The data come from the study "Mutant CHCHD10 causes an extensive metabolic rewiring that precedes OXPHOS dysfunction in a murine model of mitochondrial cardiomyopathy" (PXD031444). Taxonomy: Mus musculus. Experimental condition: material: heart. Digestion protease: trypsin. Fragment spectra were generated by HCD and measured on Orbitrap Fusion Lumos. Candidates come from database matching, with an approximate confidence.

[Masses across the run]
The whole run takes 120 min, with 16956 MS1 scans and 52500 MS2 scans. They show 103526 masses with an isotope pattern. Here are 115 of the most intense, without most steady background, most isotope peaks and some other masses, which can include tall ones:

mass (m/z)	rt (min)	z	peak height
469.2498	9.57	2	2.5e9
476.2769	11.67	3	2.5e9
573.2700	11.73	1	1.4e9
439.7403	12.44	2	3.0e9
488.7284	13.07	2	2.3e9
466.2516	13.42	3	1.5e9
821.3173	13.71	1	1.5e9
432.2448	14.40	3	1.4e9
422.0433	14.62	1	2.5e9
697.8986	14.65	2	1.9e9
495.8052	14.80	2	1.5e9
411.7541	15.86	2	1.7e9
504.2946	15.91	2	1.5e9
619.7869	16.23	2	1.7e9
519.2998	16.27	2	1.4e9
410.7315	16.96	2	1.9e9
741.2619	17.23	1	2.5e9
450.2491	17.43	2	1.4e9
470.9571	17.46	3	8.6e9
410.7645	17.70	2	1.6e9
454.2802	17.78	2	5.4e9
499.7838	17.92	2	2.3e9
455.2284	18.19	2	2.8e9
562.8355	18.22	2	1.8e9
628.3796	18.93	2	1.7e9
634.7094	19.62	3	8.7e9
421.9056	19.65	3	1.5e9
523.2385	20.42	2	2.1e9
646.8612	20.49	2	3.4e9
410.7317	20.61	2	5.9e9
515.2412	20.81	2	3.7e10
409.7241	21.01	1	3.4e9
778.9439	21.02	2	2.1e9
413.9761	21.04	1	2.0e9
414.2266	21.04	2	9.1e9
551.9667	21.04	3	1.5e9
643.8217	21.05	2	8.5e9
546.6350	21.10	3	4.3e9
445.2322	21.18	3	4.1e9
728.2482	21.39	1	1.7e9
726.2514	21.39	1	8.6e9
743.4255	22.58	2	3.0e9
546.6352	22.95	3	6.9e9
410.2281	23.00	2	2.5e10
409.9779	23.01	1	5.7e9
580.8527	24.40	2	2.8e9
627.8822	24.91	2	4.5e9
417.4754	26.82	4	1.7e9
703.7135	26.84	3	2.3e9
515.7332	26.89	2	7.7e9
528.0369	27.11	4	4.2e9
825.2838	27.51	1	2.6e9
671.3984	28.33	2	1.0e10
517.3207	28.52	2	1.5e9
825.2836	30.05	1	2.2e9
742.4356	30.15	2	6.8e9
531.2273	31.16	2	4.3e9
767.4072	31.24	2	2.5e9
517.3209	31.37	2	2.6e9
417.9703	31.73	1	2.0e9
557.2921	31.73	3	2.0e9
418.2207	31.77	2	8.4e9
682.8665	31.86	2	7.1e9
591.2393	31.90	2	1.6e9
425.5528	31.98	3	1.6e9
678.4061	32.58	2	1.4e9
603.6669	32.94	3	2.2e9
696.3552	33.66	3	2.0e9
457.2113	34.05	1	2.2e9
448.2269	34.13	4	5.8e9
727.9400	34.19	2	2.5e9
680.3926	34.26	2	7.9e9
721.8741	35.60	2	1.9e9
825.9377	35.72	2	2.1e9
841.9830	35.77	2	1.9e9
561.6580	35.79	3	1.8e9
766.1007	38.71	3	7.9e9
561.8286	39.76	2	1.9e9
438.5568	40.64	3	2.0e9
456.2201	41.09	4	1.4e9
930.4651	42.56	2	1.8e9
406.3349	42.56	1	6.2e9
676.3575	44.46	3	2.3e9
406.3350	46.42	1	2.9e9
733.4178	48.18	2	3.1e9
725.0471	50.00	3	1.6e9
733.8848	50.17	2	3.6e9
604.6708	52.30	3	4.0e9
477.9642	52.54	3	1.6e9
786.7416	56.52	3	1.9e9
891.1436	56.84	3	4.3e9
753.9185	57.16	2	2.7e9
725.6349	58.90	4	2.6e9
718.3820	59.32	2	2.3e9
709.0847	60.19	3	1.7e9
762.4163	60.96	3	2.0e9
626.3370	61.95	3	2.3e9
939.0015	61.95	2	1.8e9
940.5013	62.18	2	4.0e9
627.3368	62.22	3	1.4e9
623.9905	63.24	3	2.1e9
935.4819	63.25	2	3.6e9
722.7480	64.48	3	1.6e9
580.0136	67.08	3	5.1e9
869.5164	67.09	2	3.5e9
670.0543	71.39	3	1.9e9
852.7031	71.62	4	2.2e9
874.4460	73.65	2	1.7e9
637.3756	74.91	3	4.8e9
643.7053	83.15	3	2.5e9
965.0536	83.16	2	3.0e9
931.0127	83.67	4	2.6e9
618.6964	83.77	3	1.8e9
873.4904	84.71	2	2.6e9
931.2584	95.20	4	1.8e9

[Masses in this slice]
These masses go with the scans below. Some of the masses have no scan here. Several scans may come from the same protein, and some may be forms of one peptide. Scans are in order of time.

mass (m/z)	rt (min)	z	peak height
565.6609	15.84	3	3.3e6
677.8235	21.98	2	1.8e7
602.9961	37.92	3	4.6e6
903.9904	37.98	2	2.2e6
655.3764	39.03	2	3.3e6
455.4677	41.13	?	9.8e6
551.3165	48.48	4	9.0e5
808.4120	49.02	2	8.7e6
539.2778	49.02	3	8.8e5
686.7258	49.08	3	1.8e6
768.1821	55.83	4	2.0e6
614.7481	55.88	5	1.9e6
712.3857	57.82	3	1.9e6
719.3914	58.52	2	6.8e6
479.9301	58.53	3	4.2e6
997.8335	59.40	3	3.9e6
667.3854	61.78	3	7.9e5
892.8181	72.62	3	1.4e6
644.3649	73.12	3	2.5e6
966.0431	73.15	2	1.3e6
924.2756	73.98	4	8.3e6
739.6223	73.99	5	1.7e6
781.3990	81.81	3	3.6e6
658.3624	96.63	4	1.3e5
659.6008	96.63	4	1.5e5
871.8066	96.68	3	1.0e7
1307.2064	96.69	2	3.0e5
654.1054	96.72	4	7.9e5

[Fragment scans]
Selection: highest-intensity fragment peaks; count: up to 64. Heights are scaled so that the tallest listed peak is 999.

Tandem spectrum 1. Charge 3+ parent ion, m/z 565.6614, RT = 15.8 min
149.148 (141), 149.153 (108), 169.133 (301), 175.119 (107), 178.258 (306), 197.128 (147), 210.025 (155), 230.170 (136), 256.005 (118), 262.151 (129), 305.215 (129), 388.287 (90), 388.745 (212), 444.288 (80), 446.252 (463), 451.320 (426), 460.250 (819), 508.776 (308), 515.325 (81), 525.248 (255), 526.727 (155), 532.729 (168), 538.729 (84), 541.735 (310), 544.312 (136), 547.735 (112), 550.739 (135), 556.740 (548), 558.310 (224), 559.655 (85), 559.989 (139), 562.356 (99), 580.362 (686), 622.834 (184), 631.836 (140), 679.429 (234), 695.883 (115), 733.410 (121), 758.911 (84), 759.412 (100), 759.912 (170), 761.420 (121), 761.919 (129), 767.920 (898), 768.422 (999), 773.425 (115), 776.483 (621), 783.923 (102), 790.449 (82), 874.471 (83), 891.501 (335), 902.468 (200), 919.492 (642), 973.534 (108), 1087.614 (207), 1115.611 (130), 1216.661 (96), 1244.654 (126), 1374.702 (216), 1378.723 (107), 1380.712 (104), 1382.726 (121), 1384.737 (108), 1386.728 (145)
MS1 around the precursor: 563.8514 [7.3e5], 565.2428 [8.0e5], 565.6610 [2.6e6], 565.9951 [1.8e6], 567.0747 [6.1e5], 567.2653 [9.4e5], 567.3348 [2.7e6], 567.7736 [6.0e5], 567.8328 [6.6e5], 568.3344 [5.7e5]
Hits:
* (tmtpro)-RASNGEPVEK(tmtpro) | 99%
From: Migration and invasion enhancer 1 (Mien1, Q9CQ86)
Peak labels:
m/z 451.32: y1
m/z 580.36: y2
m/z 679.43: y3
m/z 776.48: y4
m/z 388.75: y4(2+)
m/z 790.45: b5
m/z 919.49: b6
m/z 460.25: b6(2+)
m/z 508.78: b7(2+)
m/z 1115.61: b8
m/z 558.31: b8(2+)
m/z 1244.65: b9
m/z 622.83: b9(2+)
m/z 562.36: y2-18
m/z 515.33: b2-17
m/z 773.43: b5-17
m/z 902.47: b6-17
m/z 891.50: a6
m/z 1087.61: a8
m/z 1216.66: a9
m/z 559.66: precursor-18(3+)
m/z 559.99: precursor-17(3+)
m/z 305.22: tag ion

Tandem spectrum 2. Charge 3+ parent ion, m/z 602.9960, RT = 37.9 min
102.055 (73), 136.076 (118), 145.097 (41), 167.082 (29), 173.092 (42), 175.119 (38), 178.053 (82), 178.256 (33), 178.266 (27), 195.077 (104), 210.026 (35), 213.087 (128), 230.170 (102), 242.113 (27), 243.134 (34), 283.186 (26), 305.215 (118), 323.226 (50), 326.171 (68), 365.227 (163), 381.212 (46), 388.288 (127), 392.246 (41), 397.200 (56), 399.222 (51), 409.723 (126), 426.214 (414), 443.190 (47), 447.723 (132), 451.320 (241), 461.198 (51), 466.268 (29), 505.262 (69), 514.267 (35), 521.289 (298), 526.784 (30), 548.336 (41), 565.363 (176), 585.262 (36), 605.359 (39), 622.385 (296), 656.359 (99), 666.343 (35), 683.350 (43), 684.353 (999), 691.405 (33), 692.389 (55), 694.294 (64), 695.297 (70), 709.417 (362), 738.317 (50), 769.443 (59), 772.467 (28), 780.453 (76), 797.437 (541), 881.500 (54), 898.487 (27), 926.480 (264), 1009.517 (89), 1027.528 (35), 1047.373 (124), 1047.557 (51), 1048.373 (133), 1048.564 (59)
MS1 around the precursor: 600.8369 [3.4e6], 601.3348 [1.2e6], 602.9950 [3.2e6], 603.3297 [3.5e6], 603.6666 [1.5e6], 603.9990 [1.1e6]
Hits:
* (tmtpro)-SEYIETASGNK(tmtpro) | 99%
From: Dynactin subunit 5 (Dctn5, Q9QZB9)
Peak labels:
m/z 451.32: y1
m/z 565.36: y2
m/z 283.19: y2(2+)
m/z 622.39: y3
m/z 709.42: y4
m/z 780.45: y5
m/z 881.50: y6
m/z 392.25: b1
m/z 521.29: b2
m/z 684.35: b3
m/z 797.44: b4
m/z 926.48: b5
m/z 1027.53: b6
m/z 548.34: y2-17
m/z 605.36: y3-17
m/z 691.41: y4-18
m/z 692.39: y4-17
m/z 666.34: b3-18
m/z 1009.52: b6-18
m/z 656.36: a3
m/z 769.44: a4
m/z 898.49: a5
m/z 145.10: internal TA-28
m/z 173.09: internal TA
m/z 243.13: internal IE
m/z 102.06: imm(E)
m/z 136.08: imm(Y)
m/z 305.22: tag ion

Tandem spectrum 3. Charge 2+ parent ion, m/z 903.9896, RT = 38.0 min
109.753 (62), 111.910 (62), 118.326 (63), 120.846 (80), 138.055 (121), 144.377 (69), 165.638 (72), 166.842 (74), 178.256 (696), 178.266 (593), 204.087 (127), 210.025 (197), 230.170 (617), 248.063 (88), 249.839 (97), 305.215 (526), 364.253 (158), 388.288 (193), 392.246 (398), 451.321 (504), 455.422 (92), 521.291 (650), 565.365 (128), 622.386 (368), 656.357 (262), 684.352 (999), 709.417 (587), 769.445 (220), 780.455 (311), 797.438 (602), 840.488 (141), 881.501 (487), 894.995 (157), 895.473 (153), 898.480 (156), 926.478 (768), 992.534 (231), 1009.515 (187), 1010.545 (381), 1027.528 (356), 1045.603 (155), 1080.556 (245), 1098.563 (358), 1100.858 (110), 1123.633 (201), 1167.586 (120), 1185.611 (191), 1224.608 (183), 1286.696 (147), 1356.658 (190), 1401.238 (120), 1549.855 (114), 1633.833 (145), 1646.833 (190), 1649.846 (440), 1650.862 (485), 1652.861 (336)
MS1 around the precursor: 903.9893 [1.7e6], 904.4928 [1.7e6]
The same neutral mass as scan 2, in a different charge state and at about the same time. The peaks in common include scan 2's b5, b6, y1, y2, y3, y4, y5 and y6.
Hits:
* (tmtpro)-SEYIETASGNK(tmtpro) | 99%
From: Dynactin subunit 5 (Dctn5, Q9QZB9)
Peak labels:
m/z 451.32: y1
m/z 565.37: y2
m/z 622.39: y3
m/z 709.42: y4
m/z 780.46: y5
m/z 881.50: y6
m/z 1010.55: y7
m/z 1123.63: y8
m/z 1286.70: y9
m/z 392.25: b1
m/z 521.29: b2
m/z 684.35: b3
m/z 797.44: b4
m/z 926.48: b5
m/z 1027.53: b6
m/z 1098.56: b7
m/z 1356.66: b10
m/z 992.53: y7-18
m/z 1009.52: b6-18
m/z 1080.56: b7-18
m/z 1167.59: b8-18
m/z 1224.61: b9-18
m/z 364.25: a1
m/z 656.36: a3
m/z 769.45: a4
m/z 898.48: a5
m/z 895.00: precursor-18(2+)
m/z 895.47: precursor-17(2+)
m/z 305.22: tag ion

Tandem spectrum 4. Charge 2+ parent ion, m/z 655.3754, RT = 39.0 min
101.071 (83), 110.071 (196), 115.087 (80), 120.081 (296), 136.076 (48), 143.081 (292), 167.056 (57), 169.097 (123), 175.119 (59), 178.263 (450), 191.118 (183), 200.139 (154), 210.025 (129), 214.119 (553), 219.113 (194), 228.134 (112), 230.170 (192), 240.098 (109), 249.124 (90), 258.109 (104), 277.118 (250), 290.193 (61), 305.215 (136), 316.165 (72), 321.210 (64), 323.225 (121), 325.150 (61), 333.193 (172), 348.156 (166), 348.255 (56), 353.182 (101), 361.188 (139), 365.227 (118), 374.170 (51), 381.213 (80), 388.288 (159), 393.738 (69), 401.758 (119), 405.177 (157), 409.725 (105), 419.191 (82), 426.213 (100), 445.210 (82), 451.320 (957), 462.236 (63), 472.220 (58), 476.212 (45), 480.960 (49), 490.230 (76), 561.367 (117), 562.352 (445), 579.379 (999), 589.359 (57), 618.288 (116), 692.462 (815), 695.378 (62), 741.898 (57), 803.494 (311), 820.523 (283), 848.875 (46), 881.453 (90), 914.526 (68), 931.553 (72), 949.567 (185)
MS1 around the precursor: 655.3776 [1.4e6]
Hits:
* AAAFEQLQK(tmtpro) | 99%
From: Mitochondrial import receptor subunit TOM70 (Tomm70, Q9CZW5)
Peak labels:
m/z 451.32: y1
m/z 579.38: y2
m/z 692.46: y3
m/z 820.52: y4
m/z 949.57: y5
m/z 143.08: b2
m/z 214.12: b3
m/z 361.19: b4
m/z 490.23: b5
m/z 618.29: b6
m/z 561.37: y2-18
m/z 562.35: y2-17
m/z 803.49: y4-17
m/z 931.55: y5-18
m/z 472.22: b5-18
m/z 115.09: a2
m/z 333.19: a4
m/z 462.24: a5
m/z 191.12: internal AF-28
m/z 219.11: internal AF
m/z 240.10: internal EQ-18
m/z 249.12: internal FE-28
m/z 258.11: internal EQ
m/z 277.12: internal FE
m/z 348.16: internal AFE
m/z 405.18: internal FEQ
m/z 419.19: internal AAFE
m/z 476.21: internal AFEQ
m/z 101.07: imm(Q)
m/z 120.08: imm(F)
m/z 305.22: tag ion

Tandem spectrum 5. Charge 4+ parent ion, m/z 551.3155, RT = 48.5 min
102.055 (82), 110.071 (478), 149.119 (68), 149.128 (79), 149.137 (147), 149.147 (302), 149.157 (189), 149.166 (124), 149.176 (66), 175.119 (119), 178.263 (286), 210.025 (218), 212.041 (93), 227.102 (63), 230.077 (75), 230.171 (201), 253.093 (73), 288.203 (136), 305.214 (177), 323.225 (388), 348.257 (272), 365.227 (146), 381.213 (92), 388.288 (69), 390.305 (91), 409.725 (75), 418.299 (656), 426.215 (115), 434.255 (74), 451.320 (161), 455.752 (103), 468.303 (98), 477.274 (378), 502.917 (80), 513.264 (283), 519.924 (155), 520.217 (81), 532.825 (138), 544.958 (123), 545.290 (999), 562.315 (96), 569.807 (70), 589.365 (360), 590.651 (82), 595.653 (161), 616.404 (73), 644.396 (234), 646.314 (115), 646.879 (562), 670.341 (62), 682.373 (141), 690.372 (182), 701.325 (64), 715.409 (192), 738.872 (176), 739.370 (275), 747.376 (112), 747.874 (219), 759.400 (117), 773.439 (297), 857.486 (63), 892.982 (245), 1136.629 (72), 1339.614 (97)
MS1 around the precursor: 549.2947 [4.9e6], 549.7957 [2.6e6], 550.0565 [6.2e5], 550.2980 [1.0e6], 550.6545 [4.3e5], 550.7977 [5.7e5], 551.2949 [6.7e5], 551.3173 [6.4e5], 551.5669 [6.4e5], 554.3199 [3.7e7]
Hits:
* (tmtpro)-IPEEHDLESQIRK(tmtpro) | 99%
From: Regulatory-associated protein of mTOR (Rptor, Q8K4Q0)
Peak labels:
m/z 451.32: y1
m/z 468.30: y5(2+)
m/z 532.83: y6(2+)
m/z 589.37: y7(2+)
m/z 646.88: y8(2+)
m/z 715.41: y9(2+)
m/z 477.27: y9(3+)
m/z 892.98: y12(2+)
m/z 595.65: y12(3+)
m/z 418.30: b1
m/z 644.40: b3
m/z 773.44: b4
m/z 455.75: b5(2+)
m/z 513.26: b6(2+)
m/z 569.81: b7(2+)
m/z 390.31: a1
m/z 616.40: a3
m/z 102.06: imm(E)
m/z 110.07: imm(H)
m/z 305.21: tag ion

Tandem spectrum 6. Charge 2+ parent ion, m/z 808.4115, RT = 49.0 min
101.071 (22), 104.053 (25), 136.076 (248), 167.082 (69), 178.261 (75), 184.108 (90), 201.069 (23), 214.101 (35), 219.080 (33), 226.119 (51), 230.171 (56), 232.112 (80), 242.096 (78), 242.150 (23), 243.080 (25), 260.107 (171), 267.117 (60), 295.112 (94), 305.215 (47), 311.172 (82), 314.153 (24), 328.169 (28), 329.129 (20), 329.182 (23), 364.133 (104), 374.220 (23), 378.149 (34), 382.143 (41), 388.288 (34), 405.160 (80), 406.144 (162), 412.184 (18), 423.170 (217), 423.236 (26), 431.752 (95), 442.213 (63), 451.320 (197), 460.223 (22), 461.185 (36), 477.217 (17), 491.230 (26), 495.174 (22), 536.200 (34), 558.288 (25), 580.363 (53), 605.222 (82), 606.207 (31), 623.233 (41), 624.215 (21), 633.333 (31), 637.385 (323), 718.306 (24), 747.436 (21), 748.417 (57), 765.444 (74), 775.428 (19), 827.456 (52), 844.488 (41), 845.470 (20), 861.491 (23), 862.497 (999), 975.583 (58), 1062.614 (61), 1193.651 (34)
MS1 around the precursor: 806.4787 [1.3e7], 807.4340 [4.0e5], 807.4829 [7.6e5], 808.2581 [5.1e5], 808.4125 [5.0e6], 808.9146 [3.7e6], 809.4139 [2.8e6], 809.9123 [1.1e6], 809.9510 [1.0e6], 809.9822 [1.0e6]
Hits:
* QMYMSLPQGEK(tmtpro) | 99%
From: Glutamine synthetase (Glul, P15105)
Peak labels:
m/z 451.32: y1
m/z 580.36: y2
m/z 637.39: y3
m/z 765.44: y4
m/z 862.50: y5
m/z 431.75: y5(2+)
m/z 975.58: y6
m/z 1062.61: y7
m/z 1193.65: y8
m/z 260.11: b2
m/z 423.17: b3
m/z 747.44: y4-18
m/z 748.42: y4-17
m/z 844.49: y5-18
m/z 845.47: y5-17
m/z 423.24: y5-17(2+)
m/z 242.10: b2-18
m/z 243.08: b2-17
m/z 405.16: b3-18
m/z 406.14: b3-17
m/z 536.20: b4-18
m/z 623.23: b5-18
m/z 624.22: b5-17
m/z 101.07: a1
m/z 232.11: a2
m/z 201.07: internal MS-18
m/z 219.08: internal MS
m/z 226.12: internal PQ
m/z 267.12: internal MY-28
m/z 295.11: internal MY
m/z 364.13: internal YMS-18
m/z 382.14: internal YMS
m/z 412.18: internal PQGE
m/z 104.05: imm(M)
m/z 136.08: imm(Y)
m/z 305.22: tag ion

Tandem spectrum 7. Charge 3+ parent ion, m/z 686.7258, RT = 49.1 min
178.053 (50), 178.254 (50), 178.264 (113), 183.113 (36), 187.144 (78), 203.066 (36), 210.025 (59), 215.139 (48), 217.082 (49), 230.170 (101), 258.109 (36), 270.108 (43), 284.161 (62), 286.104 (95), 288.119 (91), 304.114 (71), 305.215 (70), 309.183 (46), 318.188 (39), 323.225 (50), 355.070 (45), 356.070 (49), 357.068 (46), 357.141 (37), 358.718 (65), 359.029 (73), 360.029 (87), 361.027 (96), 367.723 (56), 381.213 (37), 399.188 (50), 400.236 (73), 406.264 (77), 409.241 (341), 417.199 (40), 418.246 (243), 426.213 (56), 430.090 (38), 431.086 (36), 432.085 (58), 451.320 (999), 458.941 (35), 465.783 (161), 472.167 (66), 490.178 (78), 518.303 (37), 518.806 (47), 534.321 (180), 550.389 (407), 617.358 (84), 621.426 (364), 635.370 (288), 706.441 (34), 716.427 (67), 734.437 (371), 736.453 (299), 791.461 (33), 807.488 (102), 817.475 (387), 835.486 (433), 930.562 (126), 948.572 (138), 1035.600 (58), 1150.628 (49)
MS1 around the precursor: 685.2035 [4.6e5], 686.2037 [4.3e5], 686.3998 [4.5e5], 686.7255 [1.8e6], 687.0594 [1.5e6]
Hits:
* (tmtpro)-TQTVTISDTAN(deam)AVK(tmtpro) | 99%
From: Protein 4.1 (Epb41, P48193)
Peak labels:
m/z 451.32: y1
m/z 550.39: y2
m/z 621.43: y3
m/z 736.45: y4
m/z 807.49: y5
m/z 406.26: b1
m/z 534.32: b2
m/z 635.37: b3
m/z 734.44: b4
m/z 835.49: b5
m/z 948.57: b6
m/z 1035.60: b7
m/z 1150.63: b8
m/z 617.36: b3-18
m/z 716.43: b4-18
m/z 817.48: b5-18
m/z 930.56: b6-18
m/z 706.44: a4
m/z 187.14: internal TI-28
m/z 203.07: internal SD
m/z 215.14: internal TI
m/z 217.08: internal DT
m/z 258.11: internal AN(deam)A
m/z 270.11: internal DTA-18
m/z 286.10: internal SDT-18
m/z 288.12: internal DTA
m/z 304.11: internal SDT
m/z 417.20: internal TISD
m/z 305.22: tag ion

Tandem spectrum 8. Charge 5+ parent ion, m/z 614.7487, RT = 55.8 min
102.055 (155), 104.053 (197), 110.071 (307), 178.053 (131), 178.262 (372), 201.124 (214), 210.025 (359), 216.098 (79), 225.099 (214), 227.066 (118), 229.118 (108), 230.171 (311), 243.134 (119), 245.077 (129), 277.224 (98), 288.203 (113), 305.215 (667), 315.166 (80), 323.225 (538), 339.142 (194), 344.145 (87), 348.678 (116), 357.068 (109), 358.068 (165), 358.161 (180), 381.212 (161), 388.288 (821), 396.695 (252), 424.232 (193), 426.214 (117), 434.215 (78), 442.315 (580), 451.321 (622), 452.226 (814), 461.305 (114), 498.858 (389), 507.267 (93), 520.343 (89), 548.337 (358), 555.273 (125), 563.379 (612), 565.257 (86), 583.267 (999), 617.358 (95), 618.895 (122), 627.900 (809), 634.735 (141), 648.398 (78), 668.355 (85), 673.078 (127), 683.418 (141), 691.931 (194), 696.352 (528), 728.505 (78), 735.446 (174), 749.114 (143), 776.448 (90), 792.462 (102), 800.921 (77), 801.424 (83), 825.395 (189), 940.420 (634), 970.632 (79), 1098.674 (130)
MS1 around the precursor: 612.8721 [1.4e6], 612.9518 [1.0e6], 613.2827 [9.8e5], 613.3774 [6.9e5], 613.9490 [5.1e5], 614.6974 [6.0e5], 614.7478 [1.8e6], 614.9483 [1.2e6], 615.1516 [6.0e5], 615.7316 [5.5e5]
Hits:
* HSNLMLEDLDK(tmtpro)SQEEIK(tmtpro)K(tmtpro) | 99%
From: Protein 4.1 (Epb41, P48193)
Peak labels:
m/z 451.32: y1
m/z 442.32: y2(2+)
m/z 498.86: y3(2+)
m/z 563.38: y4(2+)
m/z 627.90: y5(2+)
m/z 691.93: y6(2+)
m/z 735.45: y7(2+)
m/z 634.74: y8(3+)
m/z 673.08: y9(3+)
m/z 749.11: y11(3+)
m/z 225.10: b2
m/z 339.14: b3
m/z 452.23: b4
m/z 583.27: b5
m/z 696.35: b6
m/z 348.68: b6(2+)
m/z 825.40: b7
m/z 940.42: b8
m/z 800.92: b11(2+)
m/z 618.90: y5-18(2+)
m/z 683.42: y6-17(2+)
m/z 434.22: b4-18
m/z 565.26: b5-18
m/z 424.23: a4
m/z 555.27: a5
m/z 668.36: a6
m/z 201.12: internal DL-28
m/z 216.10: internal SQ
m/z 227.07: internal ED-18
m/z 229.12: internal DL
m/z 243.13: internal LE
m/z 245.08: internal ED
m/z 315.17: internal SNL
m/z 344.15: internal DLD
m/z 358.16: internal LED
m/z 520.34: internal K(tmtpro)S
m/z 548.34: internal DK(tmtpro)
m/z 648.40: internal K(tmtpro)SQ
m/z 776.45: internal DLDK(tmtpro)
m/z 102.06: imm(E)
m/z 104.05: imm(M)
m/z 110.07: imm(H)
m/z 305.22: tag ion
m/z 801.42: b11(2+) isotope

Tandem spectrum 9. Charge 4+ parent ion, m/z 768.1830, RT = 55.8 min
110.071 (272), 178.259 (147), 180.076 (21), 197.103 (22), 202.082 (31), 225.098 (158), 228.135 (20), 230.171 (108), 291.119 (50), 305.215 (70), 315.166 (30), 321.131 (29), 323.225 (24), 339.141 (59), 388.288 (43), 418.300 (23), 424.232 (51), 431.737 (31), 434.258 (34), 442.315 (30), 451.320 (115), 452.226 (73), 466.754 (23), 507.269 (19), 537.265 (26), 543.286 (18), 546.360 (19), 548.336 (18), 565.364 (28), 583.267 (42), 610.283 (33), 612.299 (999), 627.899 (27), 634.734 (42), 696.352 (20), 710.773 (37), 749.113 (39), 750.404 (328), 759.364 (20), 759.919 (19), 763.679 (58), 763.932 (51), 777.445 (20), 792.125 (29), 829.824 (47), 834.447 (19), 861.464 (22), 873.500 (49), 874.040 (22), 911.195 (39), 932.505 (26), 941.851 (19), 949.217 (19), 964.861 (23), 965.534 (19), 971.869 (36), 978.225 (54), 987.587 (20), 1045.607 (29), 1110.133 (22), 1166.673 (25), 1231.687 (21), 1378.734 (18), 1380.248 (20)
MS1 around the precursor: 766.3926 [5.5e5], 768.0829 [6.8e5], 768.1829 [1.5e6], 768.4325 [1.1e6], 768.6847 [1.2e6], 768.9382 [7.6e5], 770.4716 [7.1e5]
The same neutral mass as scan 8, at another charge and at about the same time. Recurring here: scan 8's b4, b5, b6, y1, y2(2+), y5(2+), y8(3+) and y11(3+).
Hits:
* HSNLMLEDLDK(tmtpro)SQEEIK(tmtpro)K(tmtpro) | 99%
From: Protein 4.1 (Epb41, P48193)
Peak labels:
m/z 451.32: y1
m/z 442.32: y2(2+)
m/z 627.90: y5(2+)
m/z 634.73: y8(3+)
m/z 710.77: y10(3+)
m/z 749.11: y11(3+)
m/z 792.13: y12(3+)
m/z 829.82: y13(3+)
m/z 873.50: y14(3+)
m/z 911.20: y15(3+)
m/z 949.22: y16(3+)
m/z 978.23: y17(3+)
m/z 225.10: b2
m/z 339.14: b3
m/z 452.23: b4
m/z 583.27: b5
m/z 696.35: b6
m/z 321.13: b3-18
m/z 197.10: a2
m/z 424.23: a4
m/z 763.68: precursor-18(4+)
m/z 763.93: precursor-17(4+)
m/z 315.17: internal SNL
m/z 777.45: internal K(tmtpro)SQE
m/z 110.07: imm(H)
m/z 305.22: tag ion

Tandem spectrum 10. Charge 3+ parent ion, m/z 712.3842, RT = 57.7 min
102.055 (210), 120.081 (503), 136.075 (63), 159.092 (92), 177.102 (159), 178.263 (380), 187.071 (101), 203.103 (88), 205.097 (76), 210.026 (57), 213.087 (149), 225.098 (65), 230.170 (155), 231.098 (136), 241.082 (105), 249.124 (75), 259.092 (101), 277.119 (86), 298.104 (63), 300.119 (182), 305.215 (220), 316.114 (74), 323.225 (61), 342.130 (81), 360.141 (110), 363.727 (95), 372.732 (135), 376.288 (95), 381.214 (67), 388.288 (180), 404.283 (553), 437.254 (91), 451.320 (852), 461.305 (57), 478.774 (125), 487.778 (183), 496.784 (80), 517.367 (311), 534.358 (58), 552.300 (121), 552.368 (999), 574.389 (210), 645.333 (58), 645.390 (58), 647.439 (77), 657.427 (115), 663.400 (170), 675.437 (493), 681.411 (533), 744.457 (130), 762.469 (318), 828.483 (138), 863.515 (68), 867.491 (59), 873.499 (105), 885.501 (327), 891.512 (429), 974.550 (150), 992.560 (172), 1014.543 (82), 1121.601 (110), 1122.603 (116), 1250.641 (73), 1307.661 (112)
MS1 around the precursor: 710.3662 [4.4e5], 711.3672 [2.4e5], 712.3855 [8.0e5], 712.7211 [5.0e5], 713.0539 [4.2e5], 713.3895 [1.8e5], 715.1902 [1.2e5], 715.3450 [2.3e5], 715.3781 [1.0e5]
Hits:
* (tmtpro)-VLGTSETEEGFETK(tmtpro) | 99%
From: Rab11 family-interacting protein 5 (Rab11fip5, Q6ZQ33)
Peak labels:
m/z 451.32: y1
m/z 552.37: y2
m/z 681.41: y3
m/z 828.48: y4
m/z 885.50: y5
m/z 1014.54: y6
m/z 404.28: b1
m/z 517.37: b2
m/z 574.39: b3
m/z 675.44: b4
m/z 762.47: b5
m/z 891.51: b6
m/z 992.56: b7
m/z 1121.60: b8
m/z 1250.64: b9
m/z 1307.66: b10
m/z 534.36: y2-18
m/z 663.40: y3-18
m/z 867.49: y5-18
m/z 657.43: b4-18
m/z 744.46: b5-18
m/z 873.50: b6-18
m/z 974.55: b7-18
m/z 376.29: a1
m/z 647.44: a4
m/z 863.52: a6
m/z 177.10: internal GF-28
m/z 187.07: internal EG
m/z 203.10: internal ET-28
m/z 205.10: internal GF
m/z 213.09: internal ET-18
m/z 231.10: internal ET
m/z 241.08: internal EE-18
m/z 249.12: internal FE-28
m/z 259.09: internal EE
m/z 277.12: internal FE
m/z 298.10: internal EEG-18
m/z 316.11: internal EEG
m/z 342.13: internal ETE-18
m/z 360.14: internal ETE
m/z 102.06: imm(E)
m/z 120.08: imm(F)
m/z 305.22: tag ion
m/z 1122.60: b8 isotope

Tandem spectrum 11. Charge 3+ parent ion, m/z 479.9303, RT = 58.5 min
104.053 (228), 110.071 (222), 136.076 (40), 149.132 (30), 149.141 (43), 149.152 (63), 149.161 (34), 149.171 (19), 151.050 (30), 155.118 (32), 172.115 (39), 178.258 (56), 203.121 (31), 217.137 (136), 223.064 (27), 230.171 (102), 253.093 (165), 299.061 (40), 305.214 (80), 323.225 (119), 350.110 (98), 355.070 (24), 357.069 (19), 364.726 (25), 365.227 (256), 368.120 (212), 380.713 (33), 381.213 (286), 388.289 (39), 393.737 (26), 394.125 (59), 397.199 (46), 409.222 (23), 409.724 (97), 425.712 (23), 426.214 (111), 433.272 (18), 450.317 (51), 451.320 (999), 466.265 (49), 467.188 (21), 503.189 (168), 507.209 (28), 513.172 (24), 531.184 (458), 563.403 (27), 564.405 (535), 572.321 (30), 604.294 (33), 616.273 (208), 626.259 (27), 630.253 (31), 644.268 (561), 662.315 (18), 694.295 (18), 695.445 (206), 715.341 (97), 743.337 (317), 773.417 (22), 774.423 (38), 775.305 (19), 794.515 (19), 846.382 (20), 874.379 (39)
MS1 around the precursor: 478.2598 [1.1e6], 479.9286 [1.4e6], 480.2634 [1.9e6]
Hits:
* HDDYLVMLK(tmtpro) | 99%
From: RNA transcription, translation and transport factor protein (RTRAF, Q9CQE8)
Peak labels:
m/z 451.32: y1
m/z 564.41: y2
m/z 695.45: y3
m/z 794.52: y4
m/z 253.09: b2
m/z 368.12: b3
m/z 531.18: b4
m/z 644.27: b5
m/z 743.34: b6
m/z 874.38: b7
m/z 350.11: b3-18
m/z 513.17: b4-18
m/z 626.26: b5-18
m/z 503.19: a4
m/z 616.27: a5
m/z 715.34: a6
m/z 846.38: a7
m/z 394.13: internal DDY
m/z 507.21: internal DDYL
m/z 104.05: imm(M)
m/z 110.07: imm(H)
m/z 136.08: imm(Y)
m/z 305.21: tag ion

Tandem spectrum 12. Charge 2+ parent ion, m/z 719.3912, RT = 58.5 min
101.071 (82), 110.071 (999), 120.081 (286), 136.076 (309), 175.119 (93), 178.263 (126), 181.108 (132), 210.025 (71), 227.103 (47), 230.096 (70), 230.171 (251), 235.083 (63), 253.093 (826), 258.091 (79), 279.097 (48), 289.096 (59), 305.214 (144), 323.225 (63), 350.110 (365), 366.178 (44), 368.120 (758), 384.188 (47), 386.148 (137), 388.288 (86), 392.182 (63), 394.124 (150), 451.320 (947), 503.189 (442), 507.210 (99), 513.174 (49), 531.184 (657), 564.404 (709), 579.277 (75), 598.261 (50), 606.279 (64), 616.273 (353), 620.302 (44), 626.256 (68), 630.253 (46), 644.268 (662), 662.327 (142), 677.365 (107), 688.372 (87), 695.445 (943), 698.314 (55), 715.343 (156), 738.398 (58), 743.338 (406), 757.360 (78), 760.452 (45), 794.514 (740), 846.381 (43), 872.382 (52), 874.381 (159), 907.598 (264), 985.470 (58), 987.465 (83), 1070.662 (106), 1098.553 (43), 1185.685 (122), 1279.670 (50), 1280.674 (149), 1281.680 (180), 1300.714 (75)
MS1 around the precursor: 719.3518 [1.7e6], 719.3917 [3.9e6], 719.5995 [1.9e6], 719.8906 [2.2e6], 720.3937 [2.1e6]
The same neutral mass as scan 11, at another charge and at about the same time. Shared peaks include that scan's b4, b5, b6, b7, y1, y2, y3 and y4.
Hits:
* HDDYLVMLK(tmtpro) | 99%
From: RNA transcription, translation and transport factor protein (RTRAF, Q9CQE8)
Peak labels:
m/z 451.32: y1
m/z 564.40: y2
m/z 695.45: y3
m/z 794.51: y4
m/z 907.60: y5
m/z 1070.66: y6
m/z 1185.69: y7
m/z 1300.71: y8
m/z 253.09: b2
m/z 368.12: b3
m/z 531.18: b4
m/z 644.27: b5
m/z 743.34: b6
m/z 874.38: b7
m/z 987.47: b8
m/z 235.08: b2-18
m/z 350.11: b3-18
m/z 513.17: b4-18
m/z 626.26: b5-18
m/z 503.19: a4
m/z 616.27: a5
m/z 715.34: a6
m/z 846.38: a7
m/z 279.10: internal DY
m/z 392.18: internal DYL
m/z 394.12: internal DDY
m/z 507.21: internal DDYL
m/z 110.07: imm(H)
m/z 136.08: imm(Y)
m/z 305.21: tag ion

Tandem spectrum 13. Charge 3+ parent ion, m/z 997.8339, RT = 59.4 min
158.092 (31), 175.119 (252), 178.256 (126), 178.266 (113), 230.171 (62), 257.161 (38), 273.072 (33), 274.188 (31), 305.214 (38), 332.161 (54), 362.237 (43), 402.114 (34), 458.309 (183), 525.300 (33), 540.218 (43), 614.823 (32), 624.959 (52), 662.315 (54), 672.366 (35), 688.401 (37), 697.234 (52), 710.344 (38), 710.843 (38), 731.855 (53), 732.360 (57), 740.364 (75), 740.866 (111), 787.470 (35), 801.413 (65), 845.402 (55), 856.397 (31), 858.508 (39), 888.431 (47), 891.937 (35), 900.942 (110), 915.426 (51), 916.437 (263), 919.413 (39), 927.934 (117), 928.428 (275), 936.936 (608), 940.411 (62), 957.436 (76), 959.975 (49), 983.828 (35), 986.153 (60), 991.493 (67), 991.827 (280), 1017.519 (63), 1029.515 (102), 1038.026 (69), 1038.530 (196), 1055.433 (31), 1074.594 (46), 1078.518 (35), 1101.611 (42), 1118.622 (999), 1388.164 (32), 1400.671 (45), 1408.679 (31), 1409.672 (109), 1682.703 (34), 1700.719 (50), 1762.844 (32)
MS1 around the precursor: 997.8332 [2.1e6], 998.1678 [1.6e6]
Hits:
* (tmtpro)-GYFEDRRPSANC(cam)DPYAVTEAIVR isolated at M+1 | 99%
From: Glutamine synthetase (Glul, P15105)
Peak labels:
m/z 175.12: y1
m/z 274.19: y2
m/z 458.31: y4
m/z 688.40: y6
m/z 787.47: y7
m/z 858.51: y8
m/z 1118.62: y10
m/z 1762.84: y16
m/z 959.98: y17(2+)
m/z 1038.03: y18(2+)
m/z 362.24: b1
m/z 525.30: b2
m/z 672.37: b3
m/z 801.41: b4
m/z 916.44: b5
m/z 614.82: b7(2+)
m/z 936.94: b13(2+)
m/z 1408.68: b22(2+)
m/z 158.09: y1-17
m/z 257.16: y2-17
m/z 1029.52: y18-17(2+)
m/z 927.93: b13-18(2+)
m/z 928.43: b13-17(2+)
m/z 991.49: precursor-18(3+)
m/z 991.83: precursor-17(3+)
m/z 332.16: internal PYA
m/z 305.21: tag ion
m/z 1038.53: y18(2+) isotope

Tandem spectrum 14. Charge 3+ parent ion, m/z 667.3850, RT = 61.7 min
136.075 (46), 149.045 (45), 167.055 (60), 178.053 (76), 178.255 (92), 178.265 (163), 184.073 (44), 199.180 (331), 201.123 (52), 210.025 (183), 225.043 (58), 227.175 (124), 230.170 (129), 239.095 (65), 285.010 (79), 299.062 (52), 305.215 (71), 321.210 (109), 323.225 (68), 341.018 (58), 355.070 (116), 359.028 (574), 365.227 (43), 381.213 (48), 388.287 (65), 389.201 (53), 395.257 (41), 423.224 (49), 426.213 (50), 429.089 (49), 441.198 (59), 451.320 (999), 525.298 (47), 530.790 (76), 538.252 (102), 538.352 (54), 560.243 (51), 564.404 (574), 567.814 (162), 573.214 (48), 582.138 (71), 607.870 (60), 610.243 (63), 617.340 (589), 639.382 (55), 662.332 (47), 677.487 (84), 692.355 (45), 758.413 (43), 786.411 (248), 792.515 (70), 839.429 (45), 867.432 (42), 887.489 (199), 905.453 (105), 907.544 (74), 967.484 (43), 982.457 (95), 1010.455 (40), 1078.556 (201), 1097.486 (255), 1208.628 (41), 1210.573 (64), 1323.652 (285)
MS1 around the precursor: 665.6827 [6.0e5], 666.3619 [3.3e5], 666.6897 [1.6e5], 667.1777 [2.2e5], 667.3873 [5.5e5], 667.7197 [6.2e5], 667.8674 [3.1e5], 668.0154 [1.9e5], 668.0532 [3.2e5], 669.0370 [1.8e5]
Hits:
* LLSSDRNPPIDDLIK(tmtpro) | 99%
From: Importin subunit alpha-4 (Kpna3, O35344) (or a close relative)
Peak labels:
m/z 451.32: y1
m/z 564.40: y2
m/z 677.49: y3
m/z 792.52: y4
m/z 907.54: y5
m/z 607.87: y8(2+)
m/z 887.49: y13(2+)
m/z 227.18: b2
m/z 786.41: b7
m/z 1208.63: b11
m/z 1323.65: b12
m/z 662.33: b12(2+)
m/z 199.18: a2
m/z 758.41: a7
m/z 423.22: internal PPID
m/z 441.20: internal PIDD
m/z 538.25: internal PPIDD
m/z 305.22: tag ion

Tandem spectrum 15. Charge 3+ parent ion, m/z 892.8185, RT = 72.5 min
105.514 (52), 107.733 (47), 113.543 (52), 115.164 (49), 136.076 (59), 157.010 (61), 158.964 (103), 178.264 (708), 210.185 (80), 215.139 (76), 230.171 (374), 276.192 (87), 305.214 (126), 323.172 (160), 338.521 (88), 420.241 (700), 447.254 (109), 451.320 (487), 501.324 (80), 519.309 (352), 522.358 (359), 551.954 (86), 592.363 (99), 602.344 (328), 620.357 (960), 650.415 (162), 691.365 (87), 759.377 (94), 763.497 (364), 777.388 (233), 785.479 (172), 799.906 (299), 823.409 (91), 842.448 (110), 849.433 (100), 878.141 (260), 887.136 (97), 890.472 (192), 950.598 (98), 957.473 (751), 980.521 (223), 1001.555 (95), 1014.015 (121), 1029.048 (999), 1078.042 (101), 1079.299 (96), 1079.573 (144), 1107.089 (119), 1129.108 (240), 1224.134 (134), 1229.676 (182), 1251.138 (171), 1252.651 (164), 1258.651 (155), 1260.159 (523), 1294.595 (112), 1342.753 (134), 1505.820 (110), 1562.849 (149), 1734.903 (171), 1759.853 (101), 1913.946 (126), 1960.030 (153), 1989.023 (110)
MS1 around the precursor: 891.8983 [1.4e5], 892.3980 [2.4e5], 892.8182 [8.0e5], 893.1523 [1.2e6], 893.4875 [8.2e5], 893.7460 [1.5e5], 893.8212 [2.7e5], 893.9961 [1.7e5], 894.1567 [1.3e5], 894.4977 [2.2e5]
Hits:
* (tmtpro)-AM(ox)QEEEEK(tmtpro)DQALQAK(tmtpro) | 35%
* anything else | 65%
From: Probable splicing factor YJU2B (Yju2b, Q9D516), if the peptide is right
Peak labels:
m/z 451.32: y1
m/z 522.36: y2
m/z 650.42: y3
m/z 763.50: y4
m/z 1913.95: b11
m/z 957.47: b11(2+)
m/z 1014.02: b12(2+)
m/z 1078.04: b13(2+)
m/z 887.14: precursor-17(3+)
m/z 305.21: tag ion

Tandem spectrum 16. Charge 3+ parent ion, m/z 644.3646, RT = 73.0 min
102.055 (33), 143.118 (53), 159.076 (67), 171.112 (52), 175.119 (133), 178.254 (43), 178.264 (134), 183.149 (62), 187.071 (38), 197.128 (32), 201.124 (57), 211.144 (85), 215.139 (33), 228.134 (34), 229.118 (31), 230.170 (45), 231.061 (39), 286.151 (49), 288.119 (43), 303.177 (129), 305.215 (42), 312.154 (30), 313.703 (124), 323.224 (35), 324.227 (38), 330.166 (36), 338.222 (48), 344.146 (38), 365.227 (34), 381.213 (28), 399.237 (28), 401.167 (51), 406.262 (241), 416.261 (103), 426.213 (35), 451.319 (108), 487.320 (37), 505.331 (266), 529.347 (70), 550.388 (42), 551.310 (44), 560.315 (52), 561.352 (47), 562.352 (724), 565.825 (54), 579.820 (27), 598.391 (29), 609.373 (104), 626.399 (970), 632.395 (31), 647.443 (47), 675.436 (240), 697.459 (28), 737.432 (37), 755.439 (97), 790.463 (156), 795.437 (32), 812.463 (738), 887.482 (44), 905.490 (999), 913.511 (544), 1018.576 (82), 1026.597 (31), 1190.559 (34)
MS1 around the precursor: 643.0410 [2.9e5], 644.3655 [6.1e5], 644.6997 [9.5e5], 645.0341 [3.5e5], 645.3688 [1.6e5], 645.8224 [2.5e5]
Hits:
* (tmtpro)-TVGIDDLTGEPLIQR | 99%
From: GTP:AMP phosphotransferase AK3, mitochondrial (Ak3, Q9WTP7)
Peak labels:
m/z 175.12: y1
m/z 303.18: y2
m/z 416.26: y3
m/z 529.35: y4
m/z 626.40: y5
m/z 313.70: y5(2+)
m/z 755.44: y6
m/z 812.46: y7
m/z 913.51: y8
m/z 1026.60: y9
m/z 406.26: b1
m/z 505.33: b2
m/z 562.35: b3
m/z 675.44: b4
m/z 790.46: b5
m/z 905.49: b6
m/z 1018.58: b7
m/z 286.15: y2-17
m/z 399.24: y3-17
m/z 609.37: y5-17
m/z 737.43: y6-18
m/z 795.44: y7-17
m/z 487.32: b2-18
m/z 887.48: b6-18
m/z 647.44: a4
m/z 143.12: internal GI-28
m/z 159.08: internal TG
m/z 171.11: internal GI
m/z 183.15: internal PL-28
m/z 187.07: internal GE
m/z 197.13: internal LT-18
m/z 201.12: internal ID-28
m/z 211.14: internal PL
m/z 215.14: internal LT
m/z 229.12: internal ID
m/z 231.06: internal DD
m/z 288.12: internal TGE
m/z 312.15: internal DLT-18
m/z 324.23: internal PLI
m/z 330.17: internal DLT
m/z 344.15: internal IDD
m/z 401.17: internal GIDD
m/z 102.06: imm(E)
m/z 305.22: tag ion

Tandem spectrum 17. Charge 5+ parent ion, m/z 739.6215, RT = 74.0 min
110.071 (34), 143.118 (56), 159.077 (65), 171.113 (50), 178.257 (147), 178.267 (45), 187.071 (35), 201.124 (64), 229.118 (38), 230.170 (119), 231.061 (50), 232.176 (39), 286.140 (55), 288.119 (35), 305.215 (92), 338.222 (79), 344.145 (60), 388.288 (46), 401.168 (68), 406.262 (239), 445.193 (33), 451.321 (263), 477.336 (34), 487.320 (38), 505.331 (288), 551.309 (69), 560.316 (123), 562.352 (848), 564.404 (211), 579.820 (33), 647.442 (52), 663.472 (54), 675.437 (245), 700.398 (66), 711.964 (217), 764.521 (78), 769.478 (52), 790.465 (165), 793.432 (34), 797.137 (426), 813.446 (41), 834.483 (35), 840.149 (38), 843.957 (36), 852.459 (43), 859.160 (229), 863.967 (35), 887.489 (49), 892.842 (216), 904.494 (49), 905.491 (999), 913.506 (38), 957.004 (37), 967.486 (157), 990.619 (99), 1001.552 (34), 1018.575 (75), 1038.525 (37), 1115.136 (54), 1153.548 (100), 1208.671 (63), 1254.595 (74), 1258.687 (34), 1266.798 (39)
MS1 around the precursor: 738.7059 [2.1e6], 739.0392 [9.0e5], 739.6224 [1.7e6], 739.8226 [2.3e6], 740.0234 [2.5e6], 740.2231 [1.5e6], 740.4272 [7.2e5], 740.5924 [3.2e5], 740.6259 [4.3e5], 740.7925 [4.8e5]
Against scan 16, the neutral mass is about 1763.00 Da heavier. The peaks in common include that scan's b1, b2, b3, b4, b5, b6 and b7.
Hits:
* (tmtpro)-TVGIDDLTGEPLIQREDDK(tmtpro)PETVIK(tmtpro) | 99%
From: GTP:AMP phosphotransferase AK3, mitochondrial (Ak3, Q9WTP7)
Peak labels:
m/z 451.32: y1
m/z 564.40: y2
m/z 663.47: y3
m/z 764.52: y4
m/z 990.62: y6
m/z 711.96: y7(2+)
m/z 769.48: y8(2+)
m/z 797.14: y15(3+)
m/z 840.15: y16(3+)
m/z 859.16: y17(3+)
m/z 892.84: y18(3+)
m/z 406.26: b1
m/z 505.33: b2
m/z 562.35: b3
m/z 675.44: b4
m/z 790.47: b5
m/z 905.49: b6
m/z 1018.58: b7
m/z 487.32: b2-18
m/z 477.34: a2
m/z 647.44: a4
m/z 143.12: internal GI-28
m/z 159.08: internal TG
m/z 171.11: internal GI
m/z 187.07: internal GE
m/z 201.12: internal TV
m/z 229.12: internal ID
m/z 231.06: internal DD
m/z 286.14: internal GID
m/z 288.12: internal TGE
m/z 344.15: internal IDD
m/z 401.17: internal GIDD
m/z 445.19: internal DDLT
m/z 305.22: tag ion

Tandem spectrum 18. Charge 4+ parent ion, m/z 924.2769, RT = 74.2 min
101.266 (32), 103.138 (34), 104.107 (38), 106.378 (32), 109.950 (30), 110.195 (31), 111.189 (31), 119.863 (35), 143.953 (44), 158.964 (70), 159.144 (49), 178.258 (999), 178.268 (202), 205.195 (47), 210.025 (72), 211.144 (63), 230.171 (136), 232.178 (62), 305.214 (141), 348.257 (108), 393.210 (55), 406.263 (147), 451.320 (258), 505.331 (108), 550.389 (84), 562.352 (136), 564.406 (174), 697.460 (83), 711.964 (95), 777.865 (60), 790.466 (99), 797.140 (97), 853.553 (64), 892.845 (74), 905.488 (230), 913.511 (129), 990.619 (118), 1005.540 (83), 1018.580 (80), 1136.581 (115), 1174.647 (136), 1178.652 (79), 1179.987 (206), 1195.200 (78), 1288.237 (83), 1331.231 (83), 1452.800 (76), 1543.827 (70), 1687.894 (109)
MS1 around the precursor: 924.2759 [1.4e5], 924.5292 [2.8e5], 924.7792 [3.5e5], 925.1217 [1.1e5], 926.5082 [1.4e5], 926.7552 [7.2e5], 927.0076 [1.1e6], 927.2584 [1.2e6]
Same neutral mass as scan 17, in a different charge state and at about the same time. Shared peaks include scan 17's b6, b7, y1, y2, y6, y7(2+), y15(3+) and y18(3+).
Hits:
* (tmtpro)-TVGIDDLTGEPLIQREDDK(tmtpro)PETVIK(tmtpro) | 99%
From: GTP:AMP phosphotransferase AK3, mitochondrial (Ak3, Q9WTP7)
Peak labels:
m/z 451.32: y1
m/z 564.41: y2
m/z 990.62: y6
m/z 711.96: y7(2+)
m/z 1195.20: y15(2+)
m/z 797.14: y15(3+)
m/z 1288.24: y17(2+)
m/z 892.85: y18(3+)
m/z 1452.80: y20(2+)
m/z 406.26: b1
m/z 505.33: b2
m/z 562.35: b3
m/z 790.47: b5
m/z 905.49: b6
m/z 1018.58: b7
m/z 1136.58: b18(2+)
m/z 305.21: tag ion

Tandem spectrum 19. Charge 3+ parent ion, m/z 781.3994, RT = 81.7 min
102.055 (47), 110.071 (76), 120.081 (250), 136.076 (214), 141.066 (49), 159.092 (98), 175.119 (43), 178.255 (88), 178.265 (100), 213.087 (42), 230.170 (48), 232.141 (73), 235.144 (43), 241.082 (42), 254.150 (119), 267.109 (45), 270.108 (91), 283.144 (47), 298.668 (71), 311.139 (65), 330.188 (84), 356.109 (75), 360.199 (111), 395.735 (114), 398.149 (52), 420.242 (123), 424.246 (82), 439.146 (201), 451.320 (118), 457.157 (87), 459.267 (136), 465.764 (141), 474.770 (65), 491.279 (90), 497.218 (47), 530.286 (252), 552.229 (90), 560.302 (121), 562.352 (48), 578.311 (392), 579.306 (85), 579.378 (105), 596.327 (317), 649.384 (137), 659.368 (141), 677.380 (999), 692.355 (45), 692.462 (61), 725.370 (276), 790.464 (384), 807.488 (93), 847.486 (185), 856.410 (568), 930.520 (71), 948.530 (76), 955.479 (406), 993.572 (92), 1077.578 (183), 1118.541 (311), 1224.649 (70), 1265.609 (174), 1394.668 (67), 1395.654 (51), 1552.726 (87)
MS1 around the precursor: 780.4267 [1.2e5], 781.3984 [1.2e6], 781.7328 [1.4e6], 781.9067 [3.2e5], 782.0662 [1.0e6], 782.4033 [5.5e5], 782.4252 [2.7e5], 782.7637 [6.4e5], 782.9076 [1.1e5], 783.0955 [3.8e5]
Hits:
* (tmtpro)-DASVIGTEFYVMEHVQGR | 99%
From: Acyl-CoA dehydrogenase family member 11 (Acad11, Q80XL6)
Peak labels:
m/z 175.12: y1
m/z 232.14: y2
m/z 360.20: y3
m/z 459.27: y4
m/z 596.33: y5
m/z 298.67: y5(2+)
m/z 725.37: y6
m/z 856.41: y7
m/z 955.48: y8
m/z 1118.54: y9
m/z 1265.61: y10
m/z 1552.73: y13
m/z 420.24: b1
m/z 491.28: b2
m/z 578.31: b3
m/z 677.38: b4
m/z 790.46: b5
m/z 847.49: b6
m/z 948.53: b7
m/z 1077.58: b8
m/z 1224.65: b9
m/z 579.31: y5-17
m/z 560.30: b3-18
m/z 659.37: b4-18
m/z 930.52: b7-18
m/z 649.38: a4
m/z 267.11: internal EH
m/z 283.14: internal FY-28
m/z 311.14: internal FY
m/z 398.15: internal MEH
m/z 497.22: internal VMEH
m/z 102.06: imm(E)
m/z 110.07: imm(H)
m/z 120.08: imm(F)
m/z 136.08: imm(Y)

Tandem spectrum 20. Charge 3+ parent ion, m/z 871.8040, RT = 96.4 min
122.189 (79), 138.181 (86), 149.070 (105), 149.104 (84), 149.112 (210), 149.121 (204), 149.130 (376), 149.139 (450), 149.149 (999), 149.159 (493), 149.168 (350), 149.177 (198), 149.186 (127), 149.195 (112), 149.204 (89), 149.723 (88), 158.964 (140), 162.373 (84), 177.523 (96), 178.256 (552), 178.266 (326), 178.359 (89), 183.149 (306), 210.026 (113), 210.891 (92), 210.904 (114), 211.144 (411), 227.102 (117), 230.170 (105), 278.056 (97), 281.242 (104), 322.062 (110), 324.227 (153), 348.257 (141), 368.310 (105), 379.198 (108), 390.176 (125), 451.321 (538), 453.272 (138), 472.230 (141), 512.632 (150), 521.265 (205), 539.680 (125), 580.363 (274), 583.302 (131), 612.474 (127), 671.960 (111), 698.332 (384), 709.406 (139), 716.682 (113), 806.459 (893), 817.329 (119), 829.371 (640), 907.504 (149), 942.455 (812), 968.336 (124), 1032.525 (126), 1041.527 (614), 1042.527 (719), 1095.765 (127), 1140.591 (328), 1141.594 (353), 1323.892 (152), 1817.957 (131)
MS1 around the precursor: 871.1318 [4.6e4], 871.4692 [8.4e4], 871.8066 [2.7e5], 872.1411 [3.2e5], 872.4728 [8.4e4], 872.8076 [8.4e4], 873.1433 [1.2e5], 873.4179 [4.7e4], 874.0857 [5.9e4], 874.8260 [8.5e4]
Hits:
* (tmtpro)-YDDMLVVPIIENTPEEK(tmtpro) | 99%
From: Methylthioribulose-1-phosphate dehydratase (Apip, Q9WVQ5)
Peak labels:
m/z 451.32: y1
m/z 580.36: y2
m/z 709.41: y3
m/z 806.46: y4
m/z 907.50: y5
m/z 583.30: b2
m/z 698.33: b3
m/z 829.37: b4
m/z 942.46: b5
m/z 1041.53: b6
m/z 1140.59: b7
m/z 324.23: internal PII
m/z 453.27: internal PIIE
m/z 1042.53: b6 isotope
m/z 1141.59: b7 isotope

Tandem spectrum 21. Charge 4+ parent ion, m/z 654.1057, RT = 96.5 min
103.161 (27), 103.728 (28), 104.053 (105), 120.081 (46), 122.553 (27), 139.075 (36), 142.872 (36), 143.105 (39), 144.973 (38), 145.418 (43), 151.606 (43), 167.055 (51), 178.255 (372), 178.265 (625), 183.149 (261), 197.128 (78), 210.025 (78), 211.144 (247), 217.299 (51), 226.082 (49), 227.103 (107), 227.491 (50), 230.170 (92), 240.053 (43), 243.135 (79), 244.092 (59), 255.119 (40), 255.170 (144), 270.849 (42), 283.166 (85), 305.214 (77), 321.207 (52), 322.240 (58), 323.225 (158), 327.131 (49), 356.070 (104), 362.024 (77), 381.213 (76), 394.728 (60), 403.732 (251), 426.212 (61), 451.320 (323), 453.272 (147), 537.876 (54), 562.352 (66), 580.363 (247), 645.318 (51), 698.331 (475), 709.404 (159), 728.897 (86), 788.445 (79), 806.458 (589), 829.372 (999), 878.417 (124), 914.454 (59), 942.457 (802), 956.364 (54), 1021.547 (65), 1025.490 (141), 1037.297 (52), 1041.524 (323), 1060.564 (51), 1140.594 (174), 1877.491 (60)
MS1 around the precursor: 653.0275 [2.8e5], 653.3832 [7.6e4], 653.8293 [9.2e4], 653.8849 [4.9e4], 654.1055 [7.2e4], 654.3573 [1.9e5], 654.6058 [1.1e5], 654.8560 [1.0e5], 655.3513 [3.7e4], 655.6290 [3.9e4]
The same neutral mass as scan 20, in a different charge state and at about the same time. The peaks in common include that scan's b4, b5, b6, b7, y1, y2, y3 and y4.
Hits:
* (tmtpro)-YDDMLVVPIIENTPEEK(tmtpro) | 99%
From: Methylthioribulose-1-phosphate dehydratase (Apip, Q9WVQ5)
Peak labels:
m/z 451.32: y1
m/z 580.36: y2
m/z 709.40: y3
m/z 806.46: y4
m/z 403.73: y4(2+)
m/z 1021.55: y6
m/z 698.33: b3
m/z 829.37: b4
m/z 942.46: b5
m/z 1041.52: b6
m/z 1140.59: b7
m/z 562.35: y2-18
m/z 788.45: y4-18
m/z 394.73: y4-18(2+)
m/z 728.90: y10-17(2+)
m/z 183.15: internal PI-28
m/z 197.13: internal VP
m/z 211.14: internal PI
m/z 226.08: internal EN-18
m/z 227.10: internal PE
m/z 243.14: internal IE
m/z 244.09: internal EN
m/z 453.27: internal PIIE
m/z 104.05: imm(M)
m/z 305.21: tag ion

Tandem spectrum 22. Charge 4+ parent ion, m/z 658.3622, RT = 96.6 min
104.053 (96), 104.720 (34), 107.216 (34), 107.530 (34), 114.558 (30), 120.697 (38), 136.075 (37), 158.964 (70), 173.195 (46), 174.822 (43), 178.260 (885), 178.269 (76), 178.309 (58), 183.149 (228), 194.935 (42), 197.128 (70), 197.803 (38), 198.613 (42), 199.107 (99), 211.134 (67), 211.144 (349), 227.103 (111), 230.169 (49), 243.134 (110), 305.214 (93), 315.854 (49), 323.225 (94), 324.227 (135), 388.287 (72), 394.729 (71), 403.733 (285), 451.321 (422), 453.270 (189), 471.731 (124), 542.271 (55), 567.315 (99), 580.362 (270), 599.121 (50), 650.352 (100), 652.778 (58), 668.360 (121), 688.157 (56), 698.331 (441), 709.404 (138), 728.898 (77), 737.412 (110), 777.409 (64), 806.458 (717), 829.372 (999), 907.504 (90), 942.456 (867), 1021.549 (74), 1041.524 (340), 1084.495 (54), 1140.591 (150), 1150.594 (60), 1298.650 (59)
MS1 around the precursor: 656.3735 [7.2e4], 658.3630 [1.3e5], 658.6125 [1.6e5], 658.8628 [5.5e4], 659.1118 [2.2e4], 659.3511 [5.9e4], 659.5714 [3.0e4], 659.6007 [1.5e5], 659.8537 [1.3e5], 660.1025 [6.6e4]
Hits:
* (tmtpro)-YDDMLVVP(ox)IIENTPEEK(tmtpro) isolated at M+1 | 90%
From: Methylthioribulose-1-phosphate dehydratase (Apip, Q9WVQ5)
Peak labels:
m/z 451.32: y1
m/z 580.36: y2
m/z 709.40: y3
m/z 806.46: y4
m/z 403.73: y4(2+)
m/z 907.50: y5
m/z 1021.55: y6
m/z 1150.59: y7
m/z 698.33: b3
m/z 829.37: b4
m/z 942.46: b5
m/z 1041.52: b6
m/z 1140.59: b7
m/z 394.73: y4-18(2+)
m/z 199.11: internal TP
m/z 227.10: internal PE
m/z 243.13: internal IE
m/z 104.05: imm(M)
m/z 136.08: imm(Y)
m/z 305.21: tag ion

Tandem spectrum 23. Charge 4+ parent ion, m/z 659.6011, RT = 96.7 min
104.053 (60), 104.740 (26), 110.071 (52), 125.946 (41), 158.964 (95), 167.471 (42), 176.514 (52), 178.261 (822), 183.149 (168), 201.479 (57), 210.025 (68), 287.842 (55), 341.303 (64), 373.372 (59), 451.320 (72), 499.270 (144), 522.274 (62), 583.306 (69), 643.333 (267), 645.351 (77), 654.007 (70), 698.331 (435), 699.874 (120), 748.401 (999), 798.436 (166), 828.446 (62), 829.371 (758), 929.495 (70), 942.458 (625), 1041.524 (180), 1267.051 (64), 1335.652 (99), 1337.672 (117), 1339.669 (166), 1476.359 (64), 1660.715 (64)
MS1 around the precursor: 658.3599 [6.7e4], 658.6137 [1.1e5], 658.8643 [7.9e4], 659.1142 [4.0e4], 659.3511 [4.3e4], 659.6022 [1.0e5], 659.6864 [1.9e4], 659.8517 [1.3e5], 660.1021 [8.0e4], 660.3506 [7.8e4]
Compared with scan 21, the neutral mass is about 21.98 Da heavier. Recurring here: that scan's b3, b4, b5, b6 and y1. Shifted by that mass: scan 21's y4 to 828.45.
Hits:
* (tmtpro)-YDDMLVVPIIENTPEEK(tmtpro), carrying a sodium ion in place of a proton (+21.982 Da) at an undetermined site | 90%
From: Methylthioribulose-1-phosphate dehydratase (Apip, Q9WVQ5)
Peak labels:
m/z 451.32: y1
m/z 828.45: y4
m/z 929.50: y5
m/z 522.27: y6(2+)
m/z 643.33: y8(2+)
m/z 699.87: y9(2+)
m/z 748.40: y10(2+)
m/z 583.31: b2
m/z 698.33: b3
m/z 829.37: b4
m/z 942.46: b5
m/z 1041.52: b6
m/z 104.05: imm(M)

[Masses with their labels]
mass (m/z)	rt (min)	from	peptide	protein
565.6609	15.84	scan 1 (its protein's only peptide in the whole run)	(tmtpro)-RASNGEPVEK(tmtpro)	Mien1 (rests on one peptide)
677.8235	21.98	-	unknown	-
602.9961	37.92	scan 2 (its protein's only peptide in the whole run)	(tmtpro)-SEYIETASGNK(tmtpro)	Dctn5 (rests on one peptide)
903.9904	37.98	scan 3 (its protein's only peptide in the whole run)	(tmtpro)-SEYIETASGNK(tmtpro)	Dctn5 (rests on one peptide)
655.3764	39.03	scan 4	AAAFEQLQK(tmtpro)	Tomm70
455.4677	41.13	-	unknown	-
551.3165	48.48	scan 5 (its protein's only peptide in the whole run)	(tmtpro)-IPEEHDLESQIRK(tmtpro)	Rptor (rests on one peptide)
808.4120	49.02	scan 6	QMYMSLPQGEK(tmtpro)	Glul
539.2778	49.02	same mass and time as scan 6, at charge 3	QMYMSLPQGEK(tmtpro)	Glul
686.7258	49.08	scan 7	(tmtpro)-TQTVTISDTAN(deam)AVK(tmtpro)	Epb41
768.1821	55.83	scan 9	HSNLMLEDLDK(tmtpro)SQEEIK(tmtpro)K(tmtpro)	Epb41
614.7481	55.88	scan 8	HSNLMLEDLDK(tmtpro)SQEEIK(tmtpro)K(tmtpro)	Epb41
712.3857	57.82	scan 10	(tmtpro)-VLGTSETEEGFETK(tmtpro)	Rab11fip5
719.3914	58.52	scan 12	HDDYLVMLK(tmtpro)	RTRAF
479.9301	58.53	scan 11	HDDYLVMLK(tmtpro)	RTRAF
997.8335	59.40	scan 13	(tmtpro)-GYFEDRRPSANC(cam)DPYAVTEAIVR isolated at M+1	Glul
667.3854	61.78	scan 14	LLSSDRNPPIDDLIK(tmtpro)	Kpna3 (or a close relative)
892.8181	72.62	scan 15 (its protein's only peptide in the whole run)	(tmtpro)-AM(ox)QEEEEK(tmtpro)DQALQAK(tmtpro) (only a guess)	Yju2b, if the peptide is right (rests on one peptide)
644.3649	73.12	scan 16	(tmtpro)-TVGIDDLTGEPLIQR	Ak3
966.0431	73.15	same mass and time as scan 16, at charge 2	(tmtpro)-TVGIDDLTGEPLIQR	Ak3
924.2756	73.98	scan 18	(tmtpro)-TVGIDDLTGEPLIQREDDK(tmtpro)PETVIK(tmtpro)	Ak3
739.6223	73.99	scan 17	(tmtpro)-TVGIDDLTGEPLIQREDDK(tmtpro)PETVIK(tmtpro)	Ak3
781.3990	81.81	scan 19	(tmtpro)-DASVIGTEFYVMEHVQGR	Acad11
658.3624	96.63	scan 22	(tmtpro)-YDDMLVVP(ox)IIENTPEEK(tmtpro) isolated at M+1	Apip
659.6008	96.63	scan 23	(tmtpro)-YDDMLVVPIIENTPEEK(tmtpro) with a sodium ion in place of a proton (+21.982 Da); the site is not settled	Apip
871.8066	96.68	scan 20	(tmtpro)-YDDMLVVPIIENTPEEK(tmtpro)	Apip
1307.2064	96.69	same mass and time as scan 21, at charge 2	(tmtpro)-YDDMLVVPIIENTPEEK(tmtpro)	Apip
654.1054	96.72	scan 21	(tmtpro)-YDDMLVVPIIENTPEEK(tmtpro)	Apip

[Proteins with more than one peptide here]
- Scans 6 and 13: 2 peptides of Glutamine synthetase (Glul, P15105). These scans cover residues 15-25 and 335-357 of its 373 residues.
- Scans 7, 8 and 9: 2 peptides of Protein 4.1 (Epb41, P48193). These scans cover residues 657-674 and 728-741 of its 858 residues.
- Scans 16, 17 and 18: 2 peptides of GTP:AMP phosphotransferase AK3, mitochondrial (Ak3, Q9WTP7). These scans cover residues 147-171 of its 227 residues.